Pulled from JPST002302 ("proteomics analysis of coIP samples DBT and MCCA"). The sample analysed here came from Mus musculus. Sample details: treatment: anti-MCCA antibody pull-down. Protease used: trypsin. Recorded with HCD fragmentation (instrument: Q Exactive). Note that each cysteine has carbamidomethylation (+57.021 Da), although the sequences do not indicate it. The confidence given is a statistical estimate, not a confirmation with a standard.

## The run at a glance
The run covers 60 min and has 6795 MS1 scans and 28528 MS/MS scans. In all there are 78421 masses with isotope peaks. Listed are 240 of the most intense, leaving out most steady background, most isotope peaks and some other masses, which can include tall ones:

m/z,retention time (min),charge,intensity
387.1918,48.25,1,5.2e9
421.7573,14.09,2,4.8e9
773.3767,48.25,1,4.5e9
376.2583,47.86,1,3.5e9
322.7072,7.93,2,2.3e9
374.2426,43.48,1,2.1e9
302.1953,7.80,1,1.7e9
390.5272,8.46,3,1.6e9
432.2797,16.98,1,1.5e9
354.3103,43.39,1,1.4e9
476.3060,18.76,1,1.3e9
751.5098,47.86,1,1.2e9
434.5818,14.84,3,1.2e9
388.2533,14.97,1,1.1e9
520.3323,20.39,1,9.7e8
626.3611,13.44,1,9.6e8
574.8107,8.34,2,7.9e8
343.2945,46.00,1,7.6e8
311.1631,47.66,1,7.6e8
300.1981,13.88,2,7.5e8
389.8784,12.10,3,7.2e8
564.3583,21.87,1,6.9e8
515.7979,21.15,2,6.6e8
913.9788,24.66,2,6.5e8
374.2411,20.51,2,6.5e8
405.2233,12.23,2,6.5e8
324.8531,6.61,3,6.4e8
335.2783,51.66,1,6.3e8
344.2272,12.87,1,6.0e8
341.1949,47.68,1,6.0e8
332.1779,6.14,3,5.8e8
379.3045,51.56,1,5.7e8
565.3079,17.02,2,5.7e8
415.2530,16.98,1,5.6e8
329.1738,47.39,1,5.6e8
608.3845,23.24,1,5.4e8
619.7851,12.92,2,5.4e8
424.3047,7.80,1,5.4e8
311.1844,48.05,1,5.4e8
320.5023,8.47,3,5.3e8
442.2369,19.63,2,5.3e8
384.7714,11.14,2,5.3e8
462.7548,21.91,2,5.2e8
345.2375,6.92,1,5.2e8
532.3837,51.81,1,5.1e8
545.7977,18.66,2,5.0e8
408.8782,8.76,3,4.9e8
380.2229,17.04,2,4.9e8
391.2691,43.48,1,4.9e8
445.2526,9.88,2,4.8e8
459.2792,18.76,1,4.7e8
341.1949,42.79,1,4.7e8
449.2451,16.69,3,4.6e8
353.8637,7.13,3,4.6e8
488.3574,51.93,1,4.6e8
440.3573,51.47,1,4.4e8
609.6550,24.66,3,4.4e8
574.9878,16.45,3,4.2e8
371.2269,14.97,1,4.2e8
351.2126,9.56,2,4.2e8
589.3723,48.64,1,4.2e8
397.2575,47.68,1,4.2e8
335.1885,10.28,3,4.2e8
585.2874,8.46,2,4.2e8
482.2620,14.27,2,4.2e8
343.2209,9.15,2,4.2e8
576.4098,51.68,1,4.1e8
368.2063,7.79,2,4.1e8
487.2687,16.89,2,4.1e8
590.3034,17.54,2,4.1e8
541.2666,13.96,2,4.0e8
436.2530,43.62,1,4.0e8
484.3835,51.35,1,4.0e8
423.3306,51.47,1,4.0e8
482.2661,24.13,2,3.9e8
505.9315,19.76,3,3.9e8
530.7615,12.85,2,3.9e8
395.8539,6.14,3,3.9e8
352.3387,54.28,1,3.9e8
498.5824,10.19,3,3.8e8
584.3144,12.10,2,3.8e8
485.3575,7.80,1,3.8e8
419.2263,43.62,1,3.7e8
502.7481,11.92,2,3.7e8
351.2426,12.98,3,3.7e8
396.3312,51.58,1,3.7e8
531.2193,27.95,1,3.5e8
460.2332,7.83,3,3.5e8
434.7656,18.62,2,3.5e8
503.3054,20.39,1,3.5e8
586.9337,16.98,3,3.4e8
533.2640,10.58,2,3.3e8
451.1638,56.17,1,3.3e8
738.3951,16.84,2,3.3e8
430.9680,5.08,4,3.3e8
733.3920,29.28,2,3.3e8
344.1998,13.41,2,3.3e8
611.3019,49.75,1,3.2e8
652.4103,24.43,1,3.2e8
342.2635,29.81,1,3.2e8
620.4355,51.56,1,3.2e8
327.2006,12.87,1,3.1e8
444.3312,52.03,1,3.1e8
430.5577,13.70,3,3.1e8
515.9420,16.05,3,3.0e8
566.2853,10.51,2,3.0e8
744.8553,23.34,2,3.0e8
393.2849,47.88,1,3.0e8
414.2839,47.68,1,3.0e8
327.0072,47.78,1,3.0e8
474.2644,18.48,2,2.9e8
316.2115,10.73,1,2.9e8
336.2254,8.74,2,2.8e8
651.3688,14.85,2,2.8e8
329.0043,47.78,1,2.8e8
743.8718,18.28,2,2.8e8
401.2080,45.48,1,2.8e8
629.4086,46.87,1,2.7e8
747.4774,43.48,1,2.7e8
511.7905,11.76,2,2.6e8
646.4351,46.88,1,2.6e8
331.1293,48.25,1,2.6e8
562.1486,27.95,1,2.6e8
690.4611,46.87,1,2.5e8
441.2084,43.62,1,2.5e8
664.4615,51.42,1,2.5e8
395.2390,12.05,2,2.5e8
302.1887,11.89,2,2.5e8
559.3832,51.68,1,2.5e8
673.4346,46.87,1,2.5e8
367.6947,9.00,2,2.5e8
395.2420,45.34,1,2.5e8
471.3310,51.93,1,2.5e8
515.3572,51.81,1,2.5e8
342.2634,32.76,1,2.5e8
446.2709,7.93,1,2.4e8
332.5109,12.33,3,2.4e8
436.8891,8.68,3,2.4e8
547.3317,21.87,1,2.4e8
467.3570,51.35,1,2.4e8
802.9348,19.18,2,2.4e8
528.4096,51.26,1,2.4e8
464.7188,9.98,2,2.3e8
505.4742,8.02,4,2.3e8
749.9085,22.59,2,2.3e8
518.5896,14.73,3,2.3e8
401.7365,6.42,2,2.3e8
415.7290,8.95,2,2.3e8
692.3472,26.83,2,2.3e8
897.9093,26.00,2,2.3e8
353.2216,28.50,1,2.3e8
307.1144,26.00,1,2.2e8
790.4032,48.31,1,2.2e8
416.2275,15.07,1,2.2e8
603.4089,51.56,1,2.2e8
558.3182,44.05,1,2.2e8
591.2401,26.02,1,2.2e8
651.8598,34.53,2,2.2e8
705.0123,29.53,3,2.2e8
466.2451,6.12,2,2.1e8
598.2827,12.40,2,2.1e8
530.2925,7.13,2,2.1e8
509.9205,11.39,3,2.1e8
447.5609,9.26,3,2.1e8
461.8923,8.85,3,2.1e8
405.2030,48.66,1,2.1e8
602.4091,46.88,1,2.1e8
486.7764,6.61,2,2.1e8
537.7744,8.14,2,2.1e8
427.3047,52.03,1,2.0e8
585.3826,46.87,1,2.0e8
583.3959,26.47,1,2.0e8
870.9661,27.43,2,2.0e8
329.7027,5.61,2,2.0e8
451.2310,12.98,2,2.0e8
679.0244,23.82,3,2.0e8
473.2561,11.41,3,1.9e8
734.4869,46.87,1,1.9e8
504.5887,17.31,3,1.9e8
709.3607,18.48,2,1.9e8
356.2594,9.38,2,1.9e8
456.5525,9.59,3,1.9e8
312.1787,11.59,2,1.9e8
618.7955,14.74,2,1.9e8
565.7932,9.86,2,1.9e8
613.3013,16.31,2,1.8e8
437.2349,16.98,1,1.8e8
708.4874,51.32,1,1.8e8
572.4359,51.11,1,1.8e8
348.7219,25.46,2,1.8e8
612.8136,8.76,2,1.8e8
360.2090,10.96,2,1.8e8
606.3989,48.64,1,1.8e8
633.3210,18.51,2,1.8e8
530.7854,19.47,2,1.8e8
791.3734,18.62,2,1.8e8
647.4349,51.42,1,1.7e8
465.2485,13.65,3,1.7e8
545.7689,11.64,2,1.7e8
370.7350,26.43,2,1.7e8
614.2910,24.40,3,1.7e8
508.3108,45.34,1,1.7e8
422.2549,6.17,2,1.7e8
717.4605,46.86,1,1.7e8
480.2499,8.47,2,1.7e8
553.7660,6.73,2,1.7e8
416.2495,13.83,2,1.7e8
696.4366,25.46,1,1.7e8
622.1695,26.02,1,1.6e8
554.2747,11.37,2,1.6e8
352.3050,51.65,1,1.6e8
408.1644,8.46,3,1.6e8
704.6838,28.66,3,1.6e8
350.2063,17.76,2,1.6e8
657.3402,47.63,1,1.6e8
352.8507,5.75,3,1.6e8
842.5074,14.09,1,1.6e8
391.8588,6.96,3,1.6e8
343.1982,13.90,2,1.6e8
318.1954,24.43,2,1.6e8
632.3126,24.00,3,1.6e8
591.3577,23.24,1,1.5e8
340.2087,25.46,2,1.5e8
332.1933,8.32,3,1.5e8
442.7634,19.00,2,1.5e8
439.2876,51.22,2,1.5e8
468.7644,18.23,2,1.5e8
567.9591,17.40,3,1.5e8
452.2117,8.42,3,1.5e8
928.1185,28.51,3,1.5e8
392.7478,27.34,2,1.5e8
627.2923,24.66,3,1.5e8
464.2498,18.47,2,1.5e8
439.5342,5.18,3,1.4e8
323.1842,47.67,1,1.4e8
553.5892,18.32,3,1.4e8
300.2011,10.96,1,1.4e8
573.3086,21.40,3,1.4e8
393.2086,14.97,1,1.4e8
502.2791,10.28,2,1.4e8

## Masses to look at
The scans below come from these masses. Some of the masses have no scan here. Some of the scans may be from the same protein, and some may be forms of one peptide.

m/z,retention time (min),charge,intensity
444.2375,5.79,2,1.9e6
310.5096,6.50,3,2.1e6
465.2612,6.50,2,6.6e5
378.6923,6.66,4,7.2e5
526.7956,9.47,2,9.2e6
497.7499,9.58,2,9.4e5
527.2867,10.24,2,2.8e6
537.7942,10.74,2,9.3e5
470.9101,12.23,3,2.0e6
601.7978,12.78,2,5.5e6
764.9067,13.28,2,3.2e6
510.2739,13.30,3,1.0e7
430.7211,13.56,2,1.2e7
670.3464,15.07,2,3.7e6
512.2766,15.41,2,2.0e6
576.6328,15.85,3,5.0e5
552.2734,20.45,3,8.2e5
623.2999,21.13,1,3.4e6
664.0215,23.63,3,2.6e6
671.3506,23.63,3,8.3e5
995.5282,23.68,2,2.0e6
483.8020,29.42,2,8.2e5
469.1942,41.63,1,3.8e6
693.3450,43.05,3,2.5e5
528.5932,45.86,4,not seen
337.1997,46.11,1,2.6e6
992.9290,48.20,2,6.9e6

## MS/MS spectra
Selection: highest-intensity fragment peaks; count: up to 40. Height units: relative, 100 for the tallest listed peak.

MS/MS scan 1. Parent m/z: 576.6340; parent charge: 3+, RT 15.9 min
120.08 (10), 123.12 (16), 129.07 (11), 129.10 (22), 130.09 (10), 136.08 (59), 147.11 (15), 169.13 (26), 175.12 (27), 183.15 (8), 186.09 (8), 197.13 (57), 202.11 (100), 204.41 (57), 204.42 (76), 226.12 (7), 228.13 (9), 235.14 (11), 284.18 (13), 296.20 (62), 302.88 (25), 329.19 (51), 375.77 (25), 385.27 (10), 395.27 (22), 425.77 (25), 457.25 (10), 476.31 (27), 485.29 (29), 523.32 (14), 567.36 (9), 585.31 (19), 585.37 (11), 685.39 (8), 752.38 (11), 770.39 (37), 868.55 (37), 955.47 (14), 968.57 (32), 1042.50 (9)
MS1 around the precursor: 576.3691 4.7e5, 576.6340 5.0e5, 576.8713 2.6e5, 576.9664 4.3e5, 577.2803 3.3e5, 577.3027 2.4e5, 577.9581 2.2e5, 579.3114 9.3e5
Identified fragments:
136.08  imm. Y
169.13  a2
175.12  y1
197.13  b2
296.20  b3
329.19  y3
395.27  b4
457.25  y4
523.32  b5
585.31  y5
770.39  y7
955.47  y9
1042.50  y10
Assignment: [Delta:H(2)C(2)]-VAVVQYSGQGQQQPGR - 90%

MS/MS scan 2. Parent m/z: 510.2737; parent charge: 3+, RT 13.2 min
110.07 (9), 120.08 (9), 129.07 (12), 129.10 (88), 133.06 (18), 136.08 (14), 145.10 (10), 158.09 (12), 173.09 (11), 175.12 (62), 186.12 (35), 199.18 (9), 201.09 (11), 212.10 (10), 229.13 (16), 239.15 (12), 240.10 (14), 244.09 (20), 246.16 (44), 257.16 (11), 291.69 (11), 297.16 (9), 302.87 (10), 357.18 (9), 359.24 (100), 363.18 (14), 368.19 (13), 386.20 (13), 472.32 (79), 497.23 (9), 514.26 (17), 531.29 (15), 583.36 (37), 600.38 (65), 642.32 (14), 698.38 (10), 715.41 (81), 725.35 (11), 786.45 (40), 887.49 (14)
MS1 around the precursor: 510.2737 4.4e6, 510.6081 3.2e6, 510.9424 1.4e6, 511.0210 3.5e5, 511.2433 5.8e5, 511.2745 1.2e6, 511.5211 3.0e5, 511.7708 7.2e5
Identified fragments:
120.08  b3-H2O++
145.10  int TA-CO
158.09  y1-NH3
173.09  int TA
175.12  y1
186.12  b2
201.09  int AE
229.13  y2-NH3
239.15  b3-H2O
244.09  int DQ
246.16  y2
257.16  b3
357.18  int DQL
359.24  y3
363.18  b7-H2O++
368.19  b4-H2O
386.20  b4
472.32  y4
497.23  b5-NH3
514.26  b5
583.36  y5-NH3
600.38  y5
642.32  b6
698.38  y6-NH3
715.41  y6
725.35  b7-H2O
786.45  y7
887.49  y8
Assignment: GKAEQQTADQLLAR - 99%

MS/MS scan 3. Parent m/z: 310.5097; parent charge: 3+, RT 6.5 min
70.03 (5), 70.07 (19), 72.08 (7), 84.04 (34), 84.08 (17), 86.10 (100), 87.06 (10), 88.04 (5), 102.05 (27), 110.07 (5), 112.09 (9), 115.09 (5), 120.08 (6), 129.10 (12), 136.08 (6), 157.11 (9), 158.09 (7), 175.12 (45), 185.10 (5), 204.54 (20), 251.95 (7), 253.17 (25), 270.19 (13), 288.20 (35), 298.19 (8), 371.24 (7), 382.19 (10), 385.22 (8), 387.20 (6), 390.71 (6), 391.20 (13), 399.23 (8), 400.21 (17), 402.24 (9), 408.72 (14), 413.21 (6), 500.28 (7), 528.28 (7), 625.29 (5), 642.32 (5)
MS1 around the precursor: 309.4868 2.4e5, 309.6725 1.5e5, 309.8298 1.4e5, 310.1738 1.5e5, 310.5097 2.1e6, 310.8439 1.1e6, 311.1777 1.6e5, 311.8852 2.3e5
Identified fragments:
84.04  imm. E-H2O
86.10  imm. L/I
87.06  imm. N
102.05  imm. E
112.09  imm. R-NH3
157.11  y1-H2O
158.09  y1-NH3
175.12  y1
253.17  b2-NH3
270.19  b2
288.20  y2
371.24  a3
385.22  y3-NH3
399.23  b3
400.21  y6-NH3++
402.24  y3
408.72  y6++
500.28  a4
528.28  b4
625.29  b5-NH3
642.32  b5
Assignment: LREENIR - 98%

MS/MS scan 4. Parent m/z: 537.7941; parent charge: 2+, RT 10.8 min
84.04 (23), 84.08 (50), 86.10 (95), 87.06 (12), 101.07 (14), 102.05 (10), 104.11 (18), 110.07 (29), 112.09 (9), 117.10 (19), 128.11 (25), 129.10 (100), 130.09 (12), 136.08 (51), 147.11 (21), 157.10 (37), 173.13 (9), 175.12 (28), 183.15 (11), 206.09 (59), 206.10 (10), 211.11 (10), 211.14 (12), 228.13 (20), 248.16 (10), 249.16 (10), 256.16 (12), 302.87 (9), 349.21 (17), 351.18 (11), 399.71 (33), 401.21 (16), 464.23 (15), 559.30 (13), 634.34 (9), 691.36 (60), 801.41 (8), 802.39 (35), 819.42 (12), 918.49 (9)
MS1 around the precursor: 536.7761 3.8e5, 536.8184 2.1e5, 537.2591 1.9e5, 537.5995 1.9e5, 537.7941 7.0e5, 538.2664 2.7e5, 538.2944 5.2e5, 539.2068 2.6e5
Identified fragments:
84.04  imm. Q-NH3
84.08  imm. K-NH3
86.10  imm. L/I
101.07  imm. Q
129.10  a2
130.09  y1-NH3
147.11  y1
157.10  b2
228.13  int VQ
248.16  y2
256.16  b3
349.21  y3
401.21  y8-H2O++
464.23  y4
634.34  y6
691.36  y7
801.41  y8-H2O
802.39  y8-NH3
819.42  y8
918.49  y9
Assignment: GVVQGGLDTTK - 99%

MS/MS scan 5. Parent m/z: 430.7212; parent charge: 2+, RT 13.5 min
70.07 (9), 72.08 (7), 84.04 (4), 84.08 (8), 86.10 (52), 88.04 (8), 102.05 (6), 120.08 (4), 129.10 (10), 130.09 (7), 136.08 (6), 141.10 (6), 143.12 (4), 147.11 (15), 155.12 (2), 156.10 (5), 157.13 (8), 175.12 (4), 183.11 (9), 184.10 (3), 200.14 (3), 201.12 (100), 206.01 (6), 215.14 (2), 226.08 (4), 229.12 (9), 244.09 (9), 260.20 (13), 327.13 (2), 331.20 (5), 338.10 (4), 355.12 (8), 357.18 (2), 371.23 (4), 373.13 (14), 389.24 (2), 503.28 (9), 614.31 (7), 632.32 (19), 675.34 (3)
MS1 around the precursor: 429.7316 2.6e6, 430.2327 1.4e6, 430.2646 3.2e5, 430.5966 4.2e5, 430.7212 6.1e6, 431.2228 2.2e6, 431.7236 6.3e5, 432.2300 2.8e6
Identified fragments:
84.04  imm. E-H2O
84.08  imm. K-NH3
86.10  imm. L/I
88.04  a1
102.05  imm. E
129.10  y1-H2O
130.09  y1-NH3
147.11  y1
201.12  a2
226.08  int EN-H2O
229.12  b2
244.09  int EN
260.20  y2
355.12  int ENE-H2O
357.18  int LEN
371.23  y3-H2O
373.13  int ENE
389.24  y3
503.28  y4
614.31  y5-H2O
632.32  y5
Assignment: DLENEIK - 85% or something else - 15%

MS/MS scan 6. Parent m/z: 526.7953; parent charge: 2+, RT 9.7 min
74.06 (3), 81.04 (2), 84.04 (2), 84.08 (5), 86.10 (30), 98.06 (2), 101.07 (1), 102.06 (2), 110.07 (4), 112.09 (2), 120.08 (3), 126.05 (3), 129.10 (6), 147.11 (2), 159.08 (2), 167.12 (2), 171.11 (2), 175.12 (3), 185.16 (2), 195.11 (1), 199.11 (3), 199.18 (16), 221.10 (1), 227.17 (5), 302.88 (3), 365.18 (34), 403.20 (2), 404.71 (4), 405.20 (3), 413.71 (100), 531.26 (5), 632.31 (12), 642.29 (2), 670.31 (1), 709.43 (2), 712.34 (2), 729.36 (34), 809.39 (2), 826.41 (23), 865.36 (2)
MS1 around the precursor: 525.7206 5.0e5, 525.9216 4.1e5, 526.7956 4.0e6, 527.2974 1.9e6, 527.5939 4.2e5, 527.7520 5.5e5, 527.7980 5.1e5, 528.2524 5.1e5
Identified fragments:
74.06  imm. T
84.04  imm. Q-NH3
86.10  imm. L/I
101.07  imm. Q
112.09  imm. R-NH3
167.12  int PP-CO
171.11  int PT-CO
175.12  y1
195.11  int PP
199.11  int PT
199.18  a2
227.17  b2
365.18  y6++
403.20  y3
404.71  y7-H2O++
405.20  y7-NH3++
413.71  y7++
531.26  y4
632.31  y5
712.34  y6-NH3
729.36  y6
809.39  y7-NH3
826.41  y7
Assignment: LLPPTQNNR - 99%

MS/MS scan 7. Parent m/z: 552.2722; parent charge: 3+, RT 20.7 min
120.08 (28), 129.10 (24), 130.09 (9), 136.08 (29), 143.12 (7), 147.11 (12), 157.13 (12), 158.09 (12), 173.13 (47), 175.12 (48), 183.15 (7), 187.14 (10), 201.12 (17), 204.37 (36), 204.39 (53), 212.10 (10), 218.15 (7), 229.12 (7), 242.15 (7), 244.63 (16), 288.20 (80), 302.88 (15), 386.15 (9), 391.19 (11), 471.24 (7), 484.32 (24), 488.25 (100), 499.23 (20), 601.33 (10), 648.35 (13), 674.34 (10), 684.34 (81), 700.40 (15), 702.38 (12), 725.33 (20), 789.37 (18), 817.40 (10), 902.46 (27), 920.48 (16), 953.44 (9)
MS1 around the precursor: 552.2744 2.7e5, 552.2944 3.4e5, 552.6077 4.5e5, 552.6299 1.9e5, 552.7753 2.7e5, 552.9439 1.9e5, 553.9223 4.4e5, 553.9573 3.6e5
Identified fragments:
158.09  y1-NH3
175.12  y1
244.63  y4++
386.15  b3
391.19  y3
471.24  a4
488.25  y4
499.23  b4
601.33  y5
702.38  y6
725.33  b6
817.40  y7
953.44  b8
Assignment: M[Oxidation]THLPELDTLPSER - 99%

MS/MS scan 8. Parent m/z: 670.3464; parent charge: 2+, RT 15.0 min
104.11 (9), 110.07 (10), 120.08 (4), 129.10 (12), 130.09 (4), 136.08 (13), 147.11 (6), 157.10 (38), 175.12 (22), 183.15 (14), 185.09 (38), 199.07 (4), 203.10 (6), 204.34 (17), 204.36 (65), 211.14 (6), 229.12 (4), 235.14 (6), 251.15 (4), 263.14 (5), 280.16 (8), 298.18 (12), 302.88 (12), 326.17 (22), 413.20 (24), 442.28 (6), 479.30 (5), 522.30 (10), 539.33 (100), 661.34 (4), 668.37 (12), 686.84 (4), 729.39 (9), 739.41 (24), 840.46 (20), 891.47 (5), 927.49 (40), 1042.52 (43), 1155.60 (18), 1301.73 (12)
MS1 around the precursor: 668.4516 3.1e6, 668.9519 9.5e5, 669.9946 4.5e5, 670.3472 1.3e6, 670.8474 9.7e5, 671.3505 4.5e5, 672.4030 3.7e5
Identified fragments:
157.10  a2
175.12  y1
183.15  int PL-CO
185.09  b2
211.14  int PL
229.12  int LD
280.16  b3-H2O
298.18  b3
326.17  int PLD
413.20  b4
442.28  y4
522.30  y5-NH3
539.33  y5
661.34  parent-H2O++
668.37  y6
739.41  y7
840.46  y8
927.49  y9
1042.52  y10
1155.60  y11
Assignment: SPLDSTAEPPAVR - 99%

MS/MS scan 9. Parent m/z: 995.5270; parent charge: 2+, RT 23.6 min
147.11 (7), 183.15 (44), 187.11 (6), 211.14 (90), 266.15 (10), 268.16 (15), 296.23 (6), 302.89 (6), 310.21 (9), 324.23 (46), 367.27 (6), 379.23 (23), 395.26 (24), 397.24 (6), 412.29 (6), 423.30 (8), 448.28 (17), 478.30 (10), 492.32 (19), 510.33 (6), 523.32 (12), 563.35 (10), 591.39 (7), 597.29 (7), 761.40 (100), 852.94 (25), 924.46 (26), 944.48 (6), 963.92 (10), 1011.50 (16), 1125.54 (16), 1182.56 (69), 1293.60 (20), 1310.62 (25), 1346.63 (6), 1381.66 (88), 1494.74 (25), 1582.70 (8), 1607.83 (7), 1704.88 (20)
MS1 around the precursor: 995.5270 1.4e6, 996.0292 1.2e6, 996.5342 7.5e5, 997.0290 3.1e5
Identified fragments:
147.11  y1
183.15  int PL-CO
187.11  b2
211.14  int PL
268.16  b3-H2O
310.21  int VPL
324.23  int PLI
395.26  int PLIA
397.24  int SVPL
423.30  int VPLI
448.28  y4
478.30  b5-H2O
523.32  int PLIAQ
591.39  b6-H2O
761.40  y7
852.94  y16++
924.46  y8
1011.50  y9
1125.54  y10
1182.56  y11
1293.60  y12-NH3
1310.62  y12
1381.66  y13
1494.74  y14
1607.83  y15
1704.88  y16
Assignment: VSVPLIAQGNSYPSETTVK - 99%

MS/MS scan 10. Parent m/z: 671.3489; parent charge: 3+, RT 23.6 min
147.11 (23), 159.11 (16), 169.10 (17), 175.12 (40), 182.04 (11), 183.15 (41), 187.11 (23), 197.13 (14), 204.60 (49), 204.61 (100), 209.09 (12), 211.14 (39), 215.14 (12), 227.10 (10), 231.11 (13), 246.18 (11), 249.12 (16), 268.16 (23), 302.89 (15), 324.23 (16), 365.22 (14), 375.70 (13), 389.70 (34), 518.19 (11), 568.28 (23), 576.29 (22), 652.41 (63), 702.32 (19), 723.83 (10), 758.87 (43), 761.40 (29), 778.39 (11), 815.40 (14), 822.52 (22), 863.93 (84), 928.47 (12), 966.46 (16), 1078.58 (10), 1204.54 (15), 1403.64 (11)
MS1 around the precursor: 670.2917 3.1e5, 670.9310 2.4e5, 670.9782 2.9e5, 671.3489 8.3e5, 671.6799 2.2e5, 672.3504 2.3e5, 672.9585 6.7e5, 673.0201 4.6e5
Identified fragments:
147.11  y1
159.11  a2
169.10  b2-H2O
187.11  b2
246.18  y2
268.16  b3-H2O
324.23  int PLI
365.22  b4-H2O
576.29  y16+++
702.32  y13++
758.87  y14++
815.40  y15++
863.93  y16++
1204.54  y11
1403.64  y13
Assignment: VSVPLIAQGNSYPSETTVK plus a sodium ion in place of a proton (+21.982 Da), site not determined - 40% or something else - 60%

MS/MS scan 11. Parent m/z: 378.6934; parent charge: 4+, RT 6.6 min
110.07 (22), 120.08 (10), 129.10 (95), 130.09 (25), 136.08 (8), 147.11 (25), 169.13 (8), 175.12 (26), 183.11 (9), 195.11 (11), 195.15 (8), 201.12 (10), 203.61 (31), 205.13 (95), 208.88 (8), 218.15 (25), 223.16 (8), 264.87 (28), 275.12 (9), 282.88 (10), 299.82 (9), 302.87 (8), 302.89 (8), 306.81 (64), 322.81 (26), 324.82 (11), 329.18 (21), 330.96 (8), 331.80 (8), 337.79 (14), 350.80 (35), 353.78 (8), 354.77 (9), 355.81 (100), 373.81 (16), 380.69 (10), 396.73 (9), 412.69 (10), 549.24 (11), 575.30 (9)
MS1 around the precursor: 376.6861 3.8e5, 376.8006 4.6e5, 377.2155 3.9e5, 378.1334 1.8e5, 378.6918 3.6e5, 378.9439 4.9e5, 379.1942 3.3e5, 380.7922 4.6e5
Identified fragments:
110.07  imm. H
129.10  y1-H2O
130.09  y1-NH3
147.11  y1
201.12  y2-NH3
218.15  y2
275.12  b5++
329.18  y3-H2O
412.69  b7++
549.24  b5
575.30  y5
Assignment: [Gln->pyro-Glu]-QKGHDM[Oxidation]KIEVEAK - 90%

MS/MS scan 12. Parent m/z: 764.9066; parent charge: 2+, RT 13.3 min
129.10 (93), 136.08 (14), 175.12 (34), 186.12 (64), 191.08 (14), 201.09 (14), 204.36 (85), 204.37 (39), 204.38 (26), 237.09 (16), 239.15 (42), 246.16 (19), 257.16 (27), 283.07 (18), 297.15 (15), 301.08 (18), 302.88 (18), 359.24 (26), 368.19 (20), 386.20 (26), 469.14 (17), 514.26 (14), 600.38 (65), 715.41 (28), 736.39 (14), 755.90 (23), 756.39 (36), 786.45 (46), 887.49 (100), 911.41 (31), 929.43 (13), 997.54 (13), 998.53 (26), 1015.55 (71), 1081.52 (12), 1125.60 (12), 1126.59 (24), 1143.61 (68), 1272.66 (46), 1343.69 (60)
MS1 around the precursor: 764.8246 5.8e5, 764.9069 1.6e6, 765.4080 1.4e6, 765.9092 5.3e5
Same neutral mass as scan 2, in a different charge state and at about the same time. The peaks in common include that scan's b5, y1, y2, y3, y5, y6, y7 and y8.
Identified fragments:
175.12  y1
186.12  b2
201.09  int AE
239.15  b3-H2O
246.16  y2
257.16  b3
359.24  y3
368.19  b4-H2O
386.20  b4
514.26  b5
600.38  y5
715.41  y6
736.39  y13++
755.90  parent-H2O++
756.39  parent-NH3++
786.45  y7
887.49  y8
929.43  b9
997.54  y9-H2O
998.53  y9-NH3
1015.55  y9
1125.60  y10-H2O
1126.59  y10-NH3
1143.61  y10
1272.66  y11
1343.69  y12
Assignment: GKAEQQTADQLLAR - 99%

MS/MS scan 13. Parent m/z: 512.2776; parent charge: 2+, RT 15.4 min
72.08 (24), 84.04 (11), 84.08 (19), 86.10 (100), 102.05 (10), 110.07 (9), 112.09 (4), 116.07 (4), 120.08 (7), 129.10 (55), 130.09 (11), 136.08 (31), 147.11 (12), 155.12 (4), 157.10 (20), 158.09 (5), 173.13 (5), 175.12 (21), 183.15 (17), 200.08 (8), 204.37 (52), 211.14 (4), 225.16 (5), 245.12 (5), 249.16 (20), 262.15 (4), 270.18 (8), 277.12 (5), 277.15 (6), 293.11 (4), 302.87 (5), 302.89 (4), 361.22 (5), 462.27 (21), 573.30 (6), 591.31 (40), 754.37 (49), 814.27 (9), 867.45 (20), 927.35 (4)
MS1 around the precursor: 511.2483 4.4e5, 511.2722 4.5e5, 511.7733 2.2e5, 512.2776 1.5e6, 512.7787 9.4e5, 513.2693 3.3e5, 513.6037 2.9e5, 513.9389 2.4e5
Identified fragments:
72.08  imm. V
86.10  imm. L/I
112.09  imm. R-NH3
129.10  a2
136.08  imm. Y
157.10  b2
158.09  y1-NH3
175.12  y1
245.12  y2-NH3
249.16  int LY-CO
262.15  y2
270.18  b3
277.15  int LY
293.11  int YQ[Deamidated]
361.22  y3
462.27  y4
573.30  y5-H2O
591.31  y5
754.37  y6
867.45  y7
Assignment: GVLYQ[Deamidated]TVSR - 99%

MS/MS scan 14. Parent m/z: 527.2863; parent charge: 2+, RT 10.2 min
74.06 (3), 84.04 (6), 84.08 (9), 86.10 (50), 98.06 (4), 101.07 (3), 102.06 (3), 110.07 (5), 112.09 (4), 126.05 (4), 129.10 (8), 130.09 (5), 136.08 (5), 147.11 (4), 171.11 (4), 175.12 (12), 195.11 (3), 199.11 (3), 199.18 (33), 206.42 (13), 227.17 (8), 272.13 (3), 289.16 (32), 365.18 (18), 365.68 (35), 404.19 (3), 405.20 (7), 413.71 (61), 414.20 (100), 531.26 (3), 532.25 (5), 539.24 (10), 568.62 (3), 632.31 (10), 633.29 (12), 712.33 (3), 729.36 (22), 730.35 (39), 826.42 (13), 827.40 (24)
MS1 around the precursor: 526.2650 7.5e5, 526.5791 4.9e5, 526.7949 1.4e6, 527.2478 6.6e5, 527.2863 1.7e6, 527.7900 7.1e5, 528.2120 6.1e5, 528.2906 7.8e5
Against scan 6, this peptide measures about 0.98 Da heavier. Recurring here: scan 6's b2 and y1. Shifted by that mass, divided by the ion's charge: that scan's y3 to 404.19, y4 to 532.25, y5 to 633.29, y6 to 730.35, y6++ to 365.68.
Identified fragments:
74.06  imm. T
84.04  imm. Q-NH3
86.10  imm. L/I
101.07  imm. Q
112.09  imm. R-NH3
171.11  int PT-CO
175.12  y1
195.11  int PP
199.11  int PT
199.18  a2
227.17  b2
272.13  y2-NH3
289.16  y2
365.68  y6++
404.19  y3
405.20  y7-H2O++
414.20  y7++
532.25  y4
539.24  int PPTQN[Deamidated]
633.29  y5
712.33  y6-H2O
730.35  y6
827.40  y7
Assignment: LLPPTQN[Deamidated]NR - 98%

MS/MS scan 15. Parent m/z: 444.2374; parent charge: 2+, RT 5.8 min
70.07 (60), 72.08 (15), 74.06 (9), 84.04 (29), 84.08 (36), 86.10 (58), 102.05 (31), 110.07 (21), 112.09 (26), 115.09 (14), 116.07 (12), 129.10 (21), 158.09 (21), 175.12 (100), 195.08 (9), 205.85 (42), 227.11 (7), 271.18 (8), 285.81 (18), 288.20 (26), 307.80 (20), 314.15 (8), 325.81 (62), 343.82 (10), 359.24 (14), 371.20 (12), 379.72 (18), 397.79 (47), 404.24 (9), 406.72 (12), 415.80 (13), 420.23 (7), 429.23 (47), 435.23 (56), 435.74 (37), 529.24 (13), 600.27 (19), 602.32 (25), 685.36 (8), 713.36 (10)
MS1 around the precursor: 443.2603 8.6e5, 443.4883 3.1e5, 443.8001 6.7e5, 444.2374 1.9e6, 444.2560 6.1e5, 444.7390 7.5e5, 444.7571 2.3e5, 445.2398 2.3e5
Identified fragments:
84.04  imm. E-H2O
86.10  imm. L/I
102.05  imm. E
112.09  imm. R-NH3
158.09  y1-NH3
175.12  y1
271.18  y2-NH3
288.20  y2
359.24  y3
435.23  parent-H2O++
529.24  b4
600.27  b5
602.32  y5
685.36  a6
713.36  b6
Assignment: RENEALR - 50% or RENEAIR - 50%

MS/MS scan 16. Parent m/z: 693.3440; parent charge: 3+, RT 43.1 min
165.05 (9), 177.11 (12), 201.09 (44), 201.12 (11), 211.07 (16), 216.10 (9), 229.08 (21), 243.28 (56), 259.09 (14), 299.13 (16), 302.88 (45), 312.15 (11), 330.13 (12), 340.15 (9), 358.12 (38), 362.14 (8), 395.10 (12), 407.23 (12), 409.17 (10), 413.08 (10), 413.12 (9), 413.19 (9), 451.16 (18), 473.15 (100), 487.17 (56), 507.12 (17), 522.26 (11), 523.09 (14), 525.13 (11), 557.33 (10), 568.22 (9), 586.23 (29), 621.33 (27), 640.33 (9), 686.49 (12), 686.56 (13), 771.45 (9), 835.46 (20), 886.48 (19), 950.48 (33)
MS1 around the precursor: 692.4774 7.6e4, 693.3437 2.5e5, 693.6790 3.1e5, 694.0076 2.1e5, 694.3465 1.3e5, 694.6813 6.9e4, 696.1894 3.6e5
Identified fragments:
201.09  a2
201.12  int IS
211.07  b2-H2O
216.10  int SQ
229.08  b2
259.09  int EE
330.13  a3
358.12  b3
362.14  int VDM[Oxidation]
407.23  y3
487.17  b4
522.26  y4
557.33  y5-CH4SO
568.22  b5-H2O
586.23  b5
621.33  y5
771.45  y7-CH4SO
835.46  y7
886.48  y8-CH4SO
950.48  y8
Assignment: [Acetyl]-DAEEVISQTIDTIVDM[Oxidation]IK - 85% or something else - 15%

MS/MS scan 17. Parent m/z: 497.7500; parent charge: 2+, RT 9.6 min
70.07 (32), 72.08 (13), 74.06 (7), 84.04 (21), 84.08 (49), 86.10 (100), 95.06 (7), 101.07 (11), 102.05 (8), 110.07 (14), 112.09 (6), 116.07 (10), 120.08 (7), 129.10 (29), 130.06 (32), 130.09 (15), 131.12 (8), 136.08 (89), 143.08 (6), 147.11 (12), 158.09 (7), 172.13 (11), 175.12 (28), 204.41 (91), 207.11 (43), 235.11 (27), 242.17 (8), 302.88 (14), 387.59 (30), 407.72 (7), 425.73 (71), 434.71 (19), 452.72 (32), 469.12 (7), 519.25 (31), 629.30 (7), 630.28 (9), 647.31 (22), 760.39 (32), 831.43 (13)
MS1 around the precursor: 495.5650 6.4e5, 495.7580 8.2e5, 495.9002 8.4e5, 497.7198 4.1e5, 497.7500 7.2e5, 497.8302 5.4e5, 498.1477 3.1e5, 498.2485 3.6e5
Identified fragments:
84.04  imm. Q-NH3
86.10  imm. L/I
101.07  imm. Q
112.09  imm. R-NH3
136.08  imm. Y
158.09  y1-NH3
175.12  y1
207.11  a2
235.11  b2
519.25  y4
629.30  y5-H2O
630.28  y5-NH3
647.31  y5
760.39  y6
831.43  y7
Assignment: YALQSQQ[Deamidated]R - 60% or YALQSQ[Deamidated]QR - 40%

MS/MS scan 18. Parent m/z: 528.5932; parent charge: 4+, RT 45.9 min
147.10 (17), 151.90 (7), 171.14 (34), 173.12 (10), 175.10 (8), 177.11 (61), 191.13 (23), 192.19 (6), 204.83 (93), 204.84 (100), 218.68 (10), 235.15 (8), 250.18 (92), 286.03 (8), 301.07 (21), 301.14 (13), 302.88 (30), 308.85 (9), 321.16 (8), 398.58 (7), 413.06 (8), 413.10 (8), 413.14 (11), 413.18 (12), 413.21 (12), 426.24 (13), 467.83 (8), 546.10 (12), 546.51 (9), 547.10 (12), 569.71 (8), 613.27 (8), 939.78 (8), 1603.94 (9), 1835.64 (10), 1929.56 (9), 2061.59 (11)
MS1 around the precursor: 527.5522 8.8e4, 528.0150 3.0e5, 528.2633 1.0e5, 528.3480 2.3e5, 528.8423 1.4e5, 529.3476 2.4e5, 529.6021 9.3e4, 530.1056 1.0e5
Identified fragments: -
Assignment: no peptide assigned

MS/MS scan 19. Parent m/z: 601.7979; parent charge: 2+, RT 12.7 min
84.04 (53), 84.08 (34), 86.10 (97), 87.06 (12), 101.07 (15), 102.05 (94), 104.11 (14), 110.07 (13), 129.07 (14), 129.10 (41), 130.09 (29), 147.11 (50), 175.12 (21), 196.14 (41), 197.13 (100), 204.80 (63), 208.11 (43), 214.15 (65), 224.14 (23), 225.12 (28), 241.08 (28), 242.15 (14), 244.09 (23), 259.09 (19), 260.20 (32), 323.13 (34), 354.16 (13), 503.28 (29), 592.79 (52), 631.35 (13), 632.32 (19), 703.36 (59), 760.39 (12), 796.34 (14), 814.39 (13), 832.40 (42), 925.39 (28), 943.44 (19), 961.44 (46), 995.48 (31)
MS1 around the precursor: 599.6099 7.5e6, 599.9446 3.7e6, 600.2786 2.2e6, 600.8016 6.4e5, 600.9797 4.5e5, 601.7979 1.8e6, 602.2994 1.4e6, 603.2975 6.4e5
Identified fragments:
84.04  imm. E-H2O
84.08  imm. K-NH3
86.10  imm. L/I
87.06  imm. N
101.07  a1
102.05  imm. E
129.10  y1-H2O
130.09  y1-NH3
147.11  y1
214.15  a2
224.14  b2-H2O
225.12  b2-NH3
241.08  int EE-H2O
242.15  b2
244.09  int EN
259.09  int EE
260.20  y2
354.16  b3-NH3
503.28  y4
592.79  parent-H2O++
632.32  y5
703.36  y6
796.34  b7-H2O
814.39  y7-H2O
832.40  y7
925.39  b8-H2O
943.44  y8-H2O
961.44  y8
Assignment: QLEEAENELK - 99%

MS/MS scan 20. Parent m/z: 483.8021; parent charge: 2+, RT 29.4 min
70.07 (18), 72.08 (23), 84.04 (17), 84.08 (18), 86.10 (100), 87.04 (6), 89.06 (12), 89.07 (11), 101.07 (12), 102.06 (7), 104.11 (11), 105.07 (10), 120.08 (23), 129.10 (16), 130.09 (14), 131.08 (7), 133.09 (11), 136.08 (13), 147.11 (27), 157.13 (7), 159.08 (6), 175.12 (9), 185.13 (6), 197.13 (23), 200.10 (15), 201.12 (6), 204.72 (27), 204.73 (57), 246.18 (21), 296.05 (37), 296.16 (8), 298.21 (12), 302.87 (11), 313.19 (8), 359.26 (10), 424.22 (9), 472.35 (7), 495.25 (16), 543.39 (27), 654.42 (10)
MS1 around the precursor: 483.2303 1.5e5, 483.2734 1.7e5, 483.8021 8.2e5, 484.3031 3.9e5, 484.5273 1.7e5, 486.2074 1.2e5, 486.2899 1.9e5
Identified fragments:
72.08  imm. V
84.04  a1
84.08  imm. K-NH3
86.10  imm. L/I
101.07  imm. Q
129.10  y1-H2O
130.09  y1-NH3
147.11  y1
157.13  int LA-CO
185.13  int LA
197.13  a2
200.10  int AQ
246.18  y2
296.16  b3
298.21  int ALL
313.19  int LAQ
359.26  y3
424.22  b4
472.35  y4
495.25  b5
543.39  y5
654.42  y6-NH3
Assignment: [Gln->pyro-Glu]-QLAQALLVK - 99%

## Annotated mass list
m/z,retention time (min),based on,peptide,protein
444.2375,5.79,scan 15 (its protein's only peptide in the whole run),RENEALR (I or L uncertain),Fam184b (or a close relative) (rests on one peptide)
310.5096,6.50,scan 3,LREENIR,Col6a6
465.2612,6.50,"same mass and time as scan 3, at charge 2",LREENIR,Col6a6
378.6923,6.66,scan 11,[Gln->pyro-Glu]-QKGHDM[Oxidation]KIEVEAK,Pzp
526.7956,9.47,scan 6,LLPPTQNNR,Col6a1
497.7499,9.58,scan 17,YALQSQQ[Deamidated]R (site uncertain),Acaa2
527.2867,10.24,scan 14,LLPPTQN[Deamidated]NR,Col6a1
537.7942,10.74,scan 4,GVVQGGLDTTK,Plin4
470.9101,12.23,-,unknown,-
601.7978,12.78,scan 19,QLEEAENELK,Lamc1
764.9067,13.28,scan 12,GKAEQQTADQLLAR,Lamc1
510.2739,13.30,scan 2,GKAEQQTADQLLAR,Lamc1
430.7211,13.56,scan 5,DLENEIK,-
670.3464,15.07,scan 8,SPLDSTAEPPAVR,Sec24c
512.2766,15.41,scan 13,GVLYQ[Deamidated]TVSR,Col6a1
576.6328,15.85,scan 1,[Delta:H(2)C(2)]-VAVVQYSGQGQQQPGR,Col6a1
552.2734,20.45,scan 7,M[Oxidation]THLPELDTLPSER,Sec24b
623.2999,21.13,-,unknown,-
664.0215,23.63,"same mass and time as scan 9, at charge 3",VSVPLIAQGNSYPSETTVK,Lamc1
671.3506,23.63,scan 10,VSVPLIAQGNSYPSETTVK with a sodium ion in place of a proton (+21.982 Da) (unlocalised) (only a guess),"Lamc1, if the peptide is right"
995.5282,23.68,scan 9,VSVPLIAQGNSYPSETTVK,Lamc1
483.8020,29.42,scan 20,[Gln->pyro-Glu]-QLAQALLVK,Tnrc6c
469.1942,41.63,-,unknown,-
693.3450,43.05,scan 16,[Acetyl]-DAEEVISQTIDTIVDM[Oxidation]IK,Col6a1
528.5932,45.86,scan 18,unknown,-
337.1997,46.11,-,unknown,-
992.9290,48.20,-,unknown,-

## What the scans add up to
- Scans 1, 6, 13, 14 and 16: 4 peptides of Collagen alpha-1(VI) chain (Col6a1, Q04857). These scans cover residues 222-239, 713-721, 870-885 and 1012-1020 of its 1025 residues.
- Scans 2, 9, 12 and 19: 3 peptides of Laminin subunit gamma-1 (Lamc1, P02468). These scans cover residues 602-620, 1326-1339 and 1465-1474 of its 1607 residues. Scan 10 may belong here too.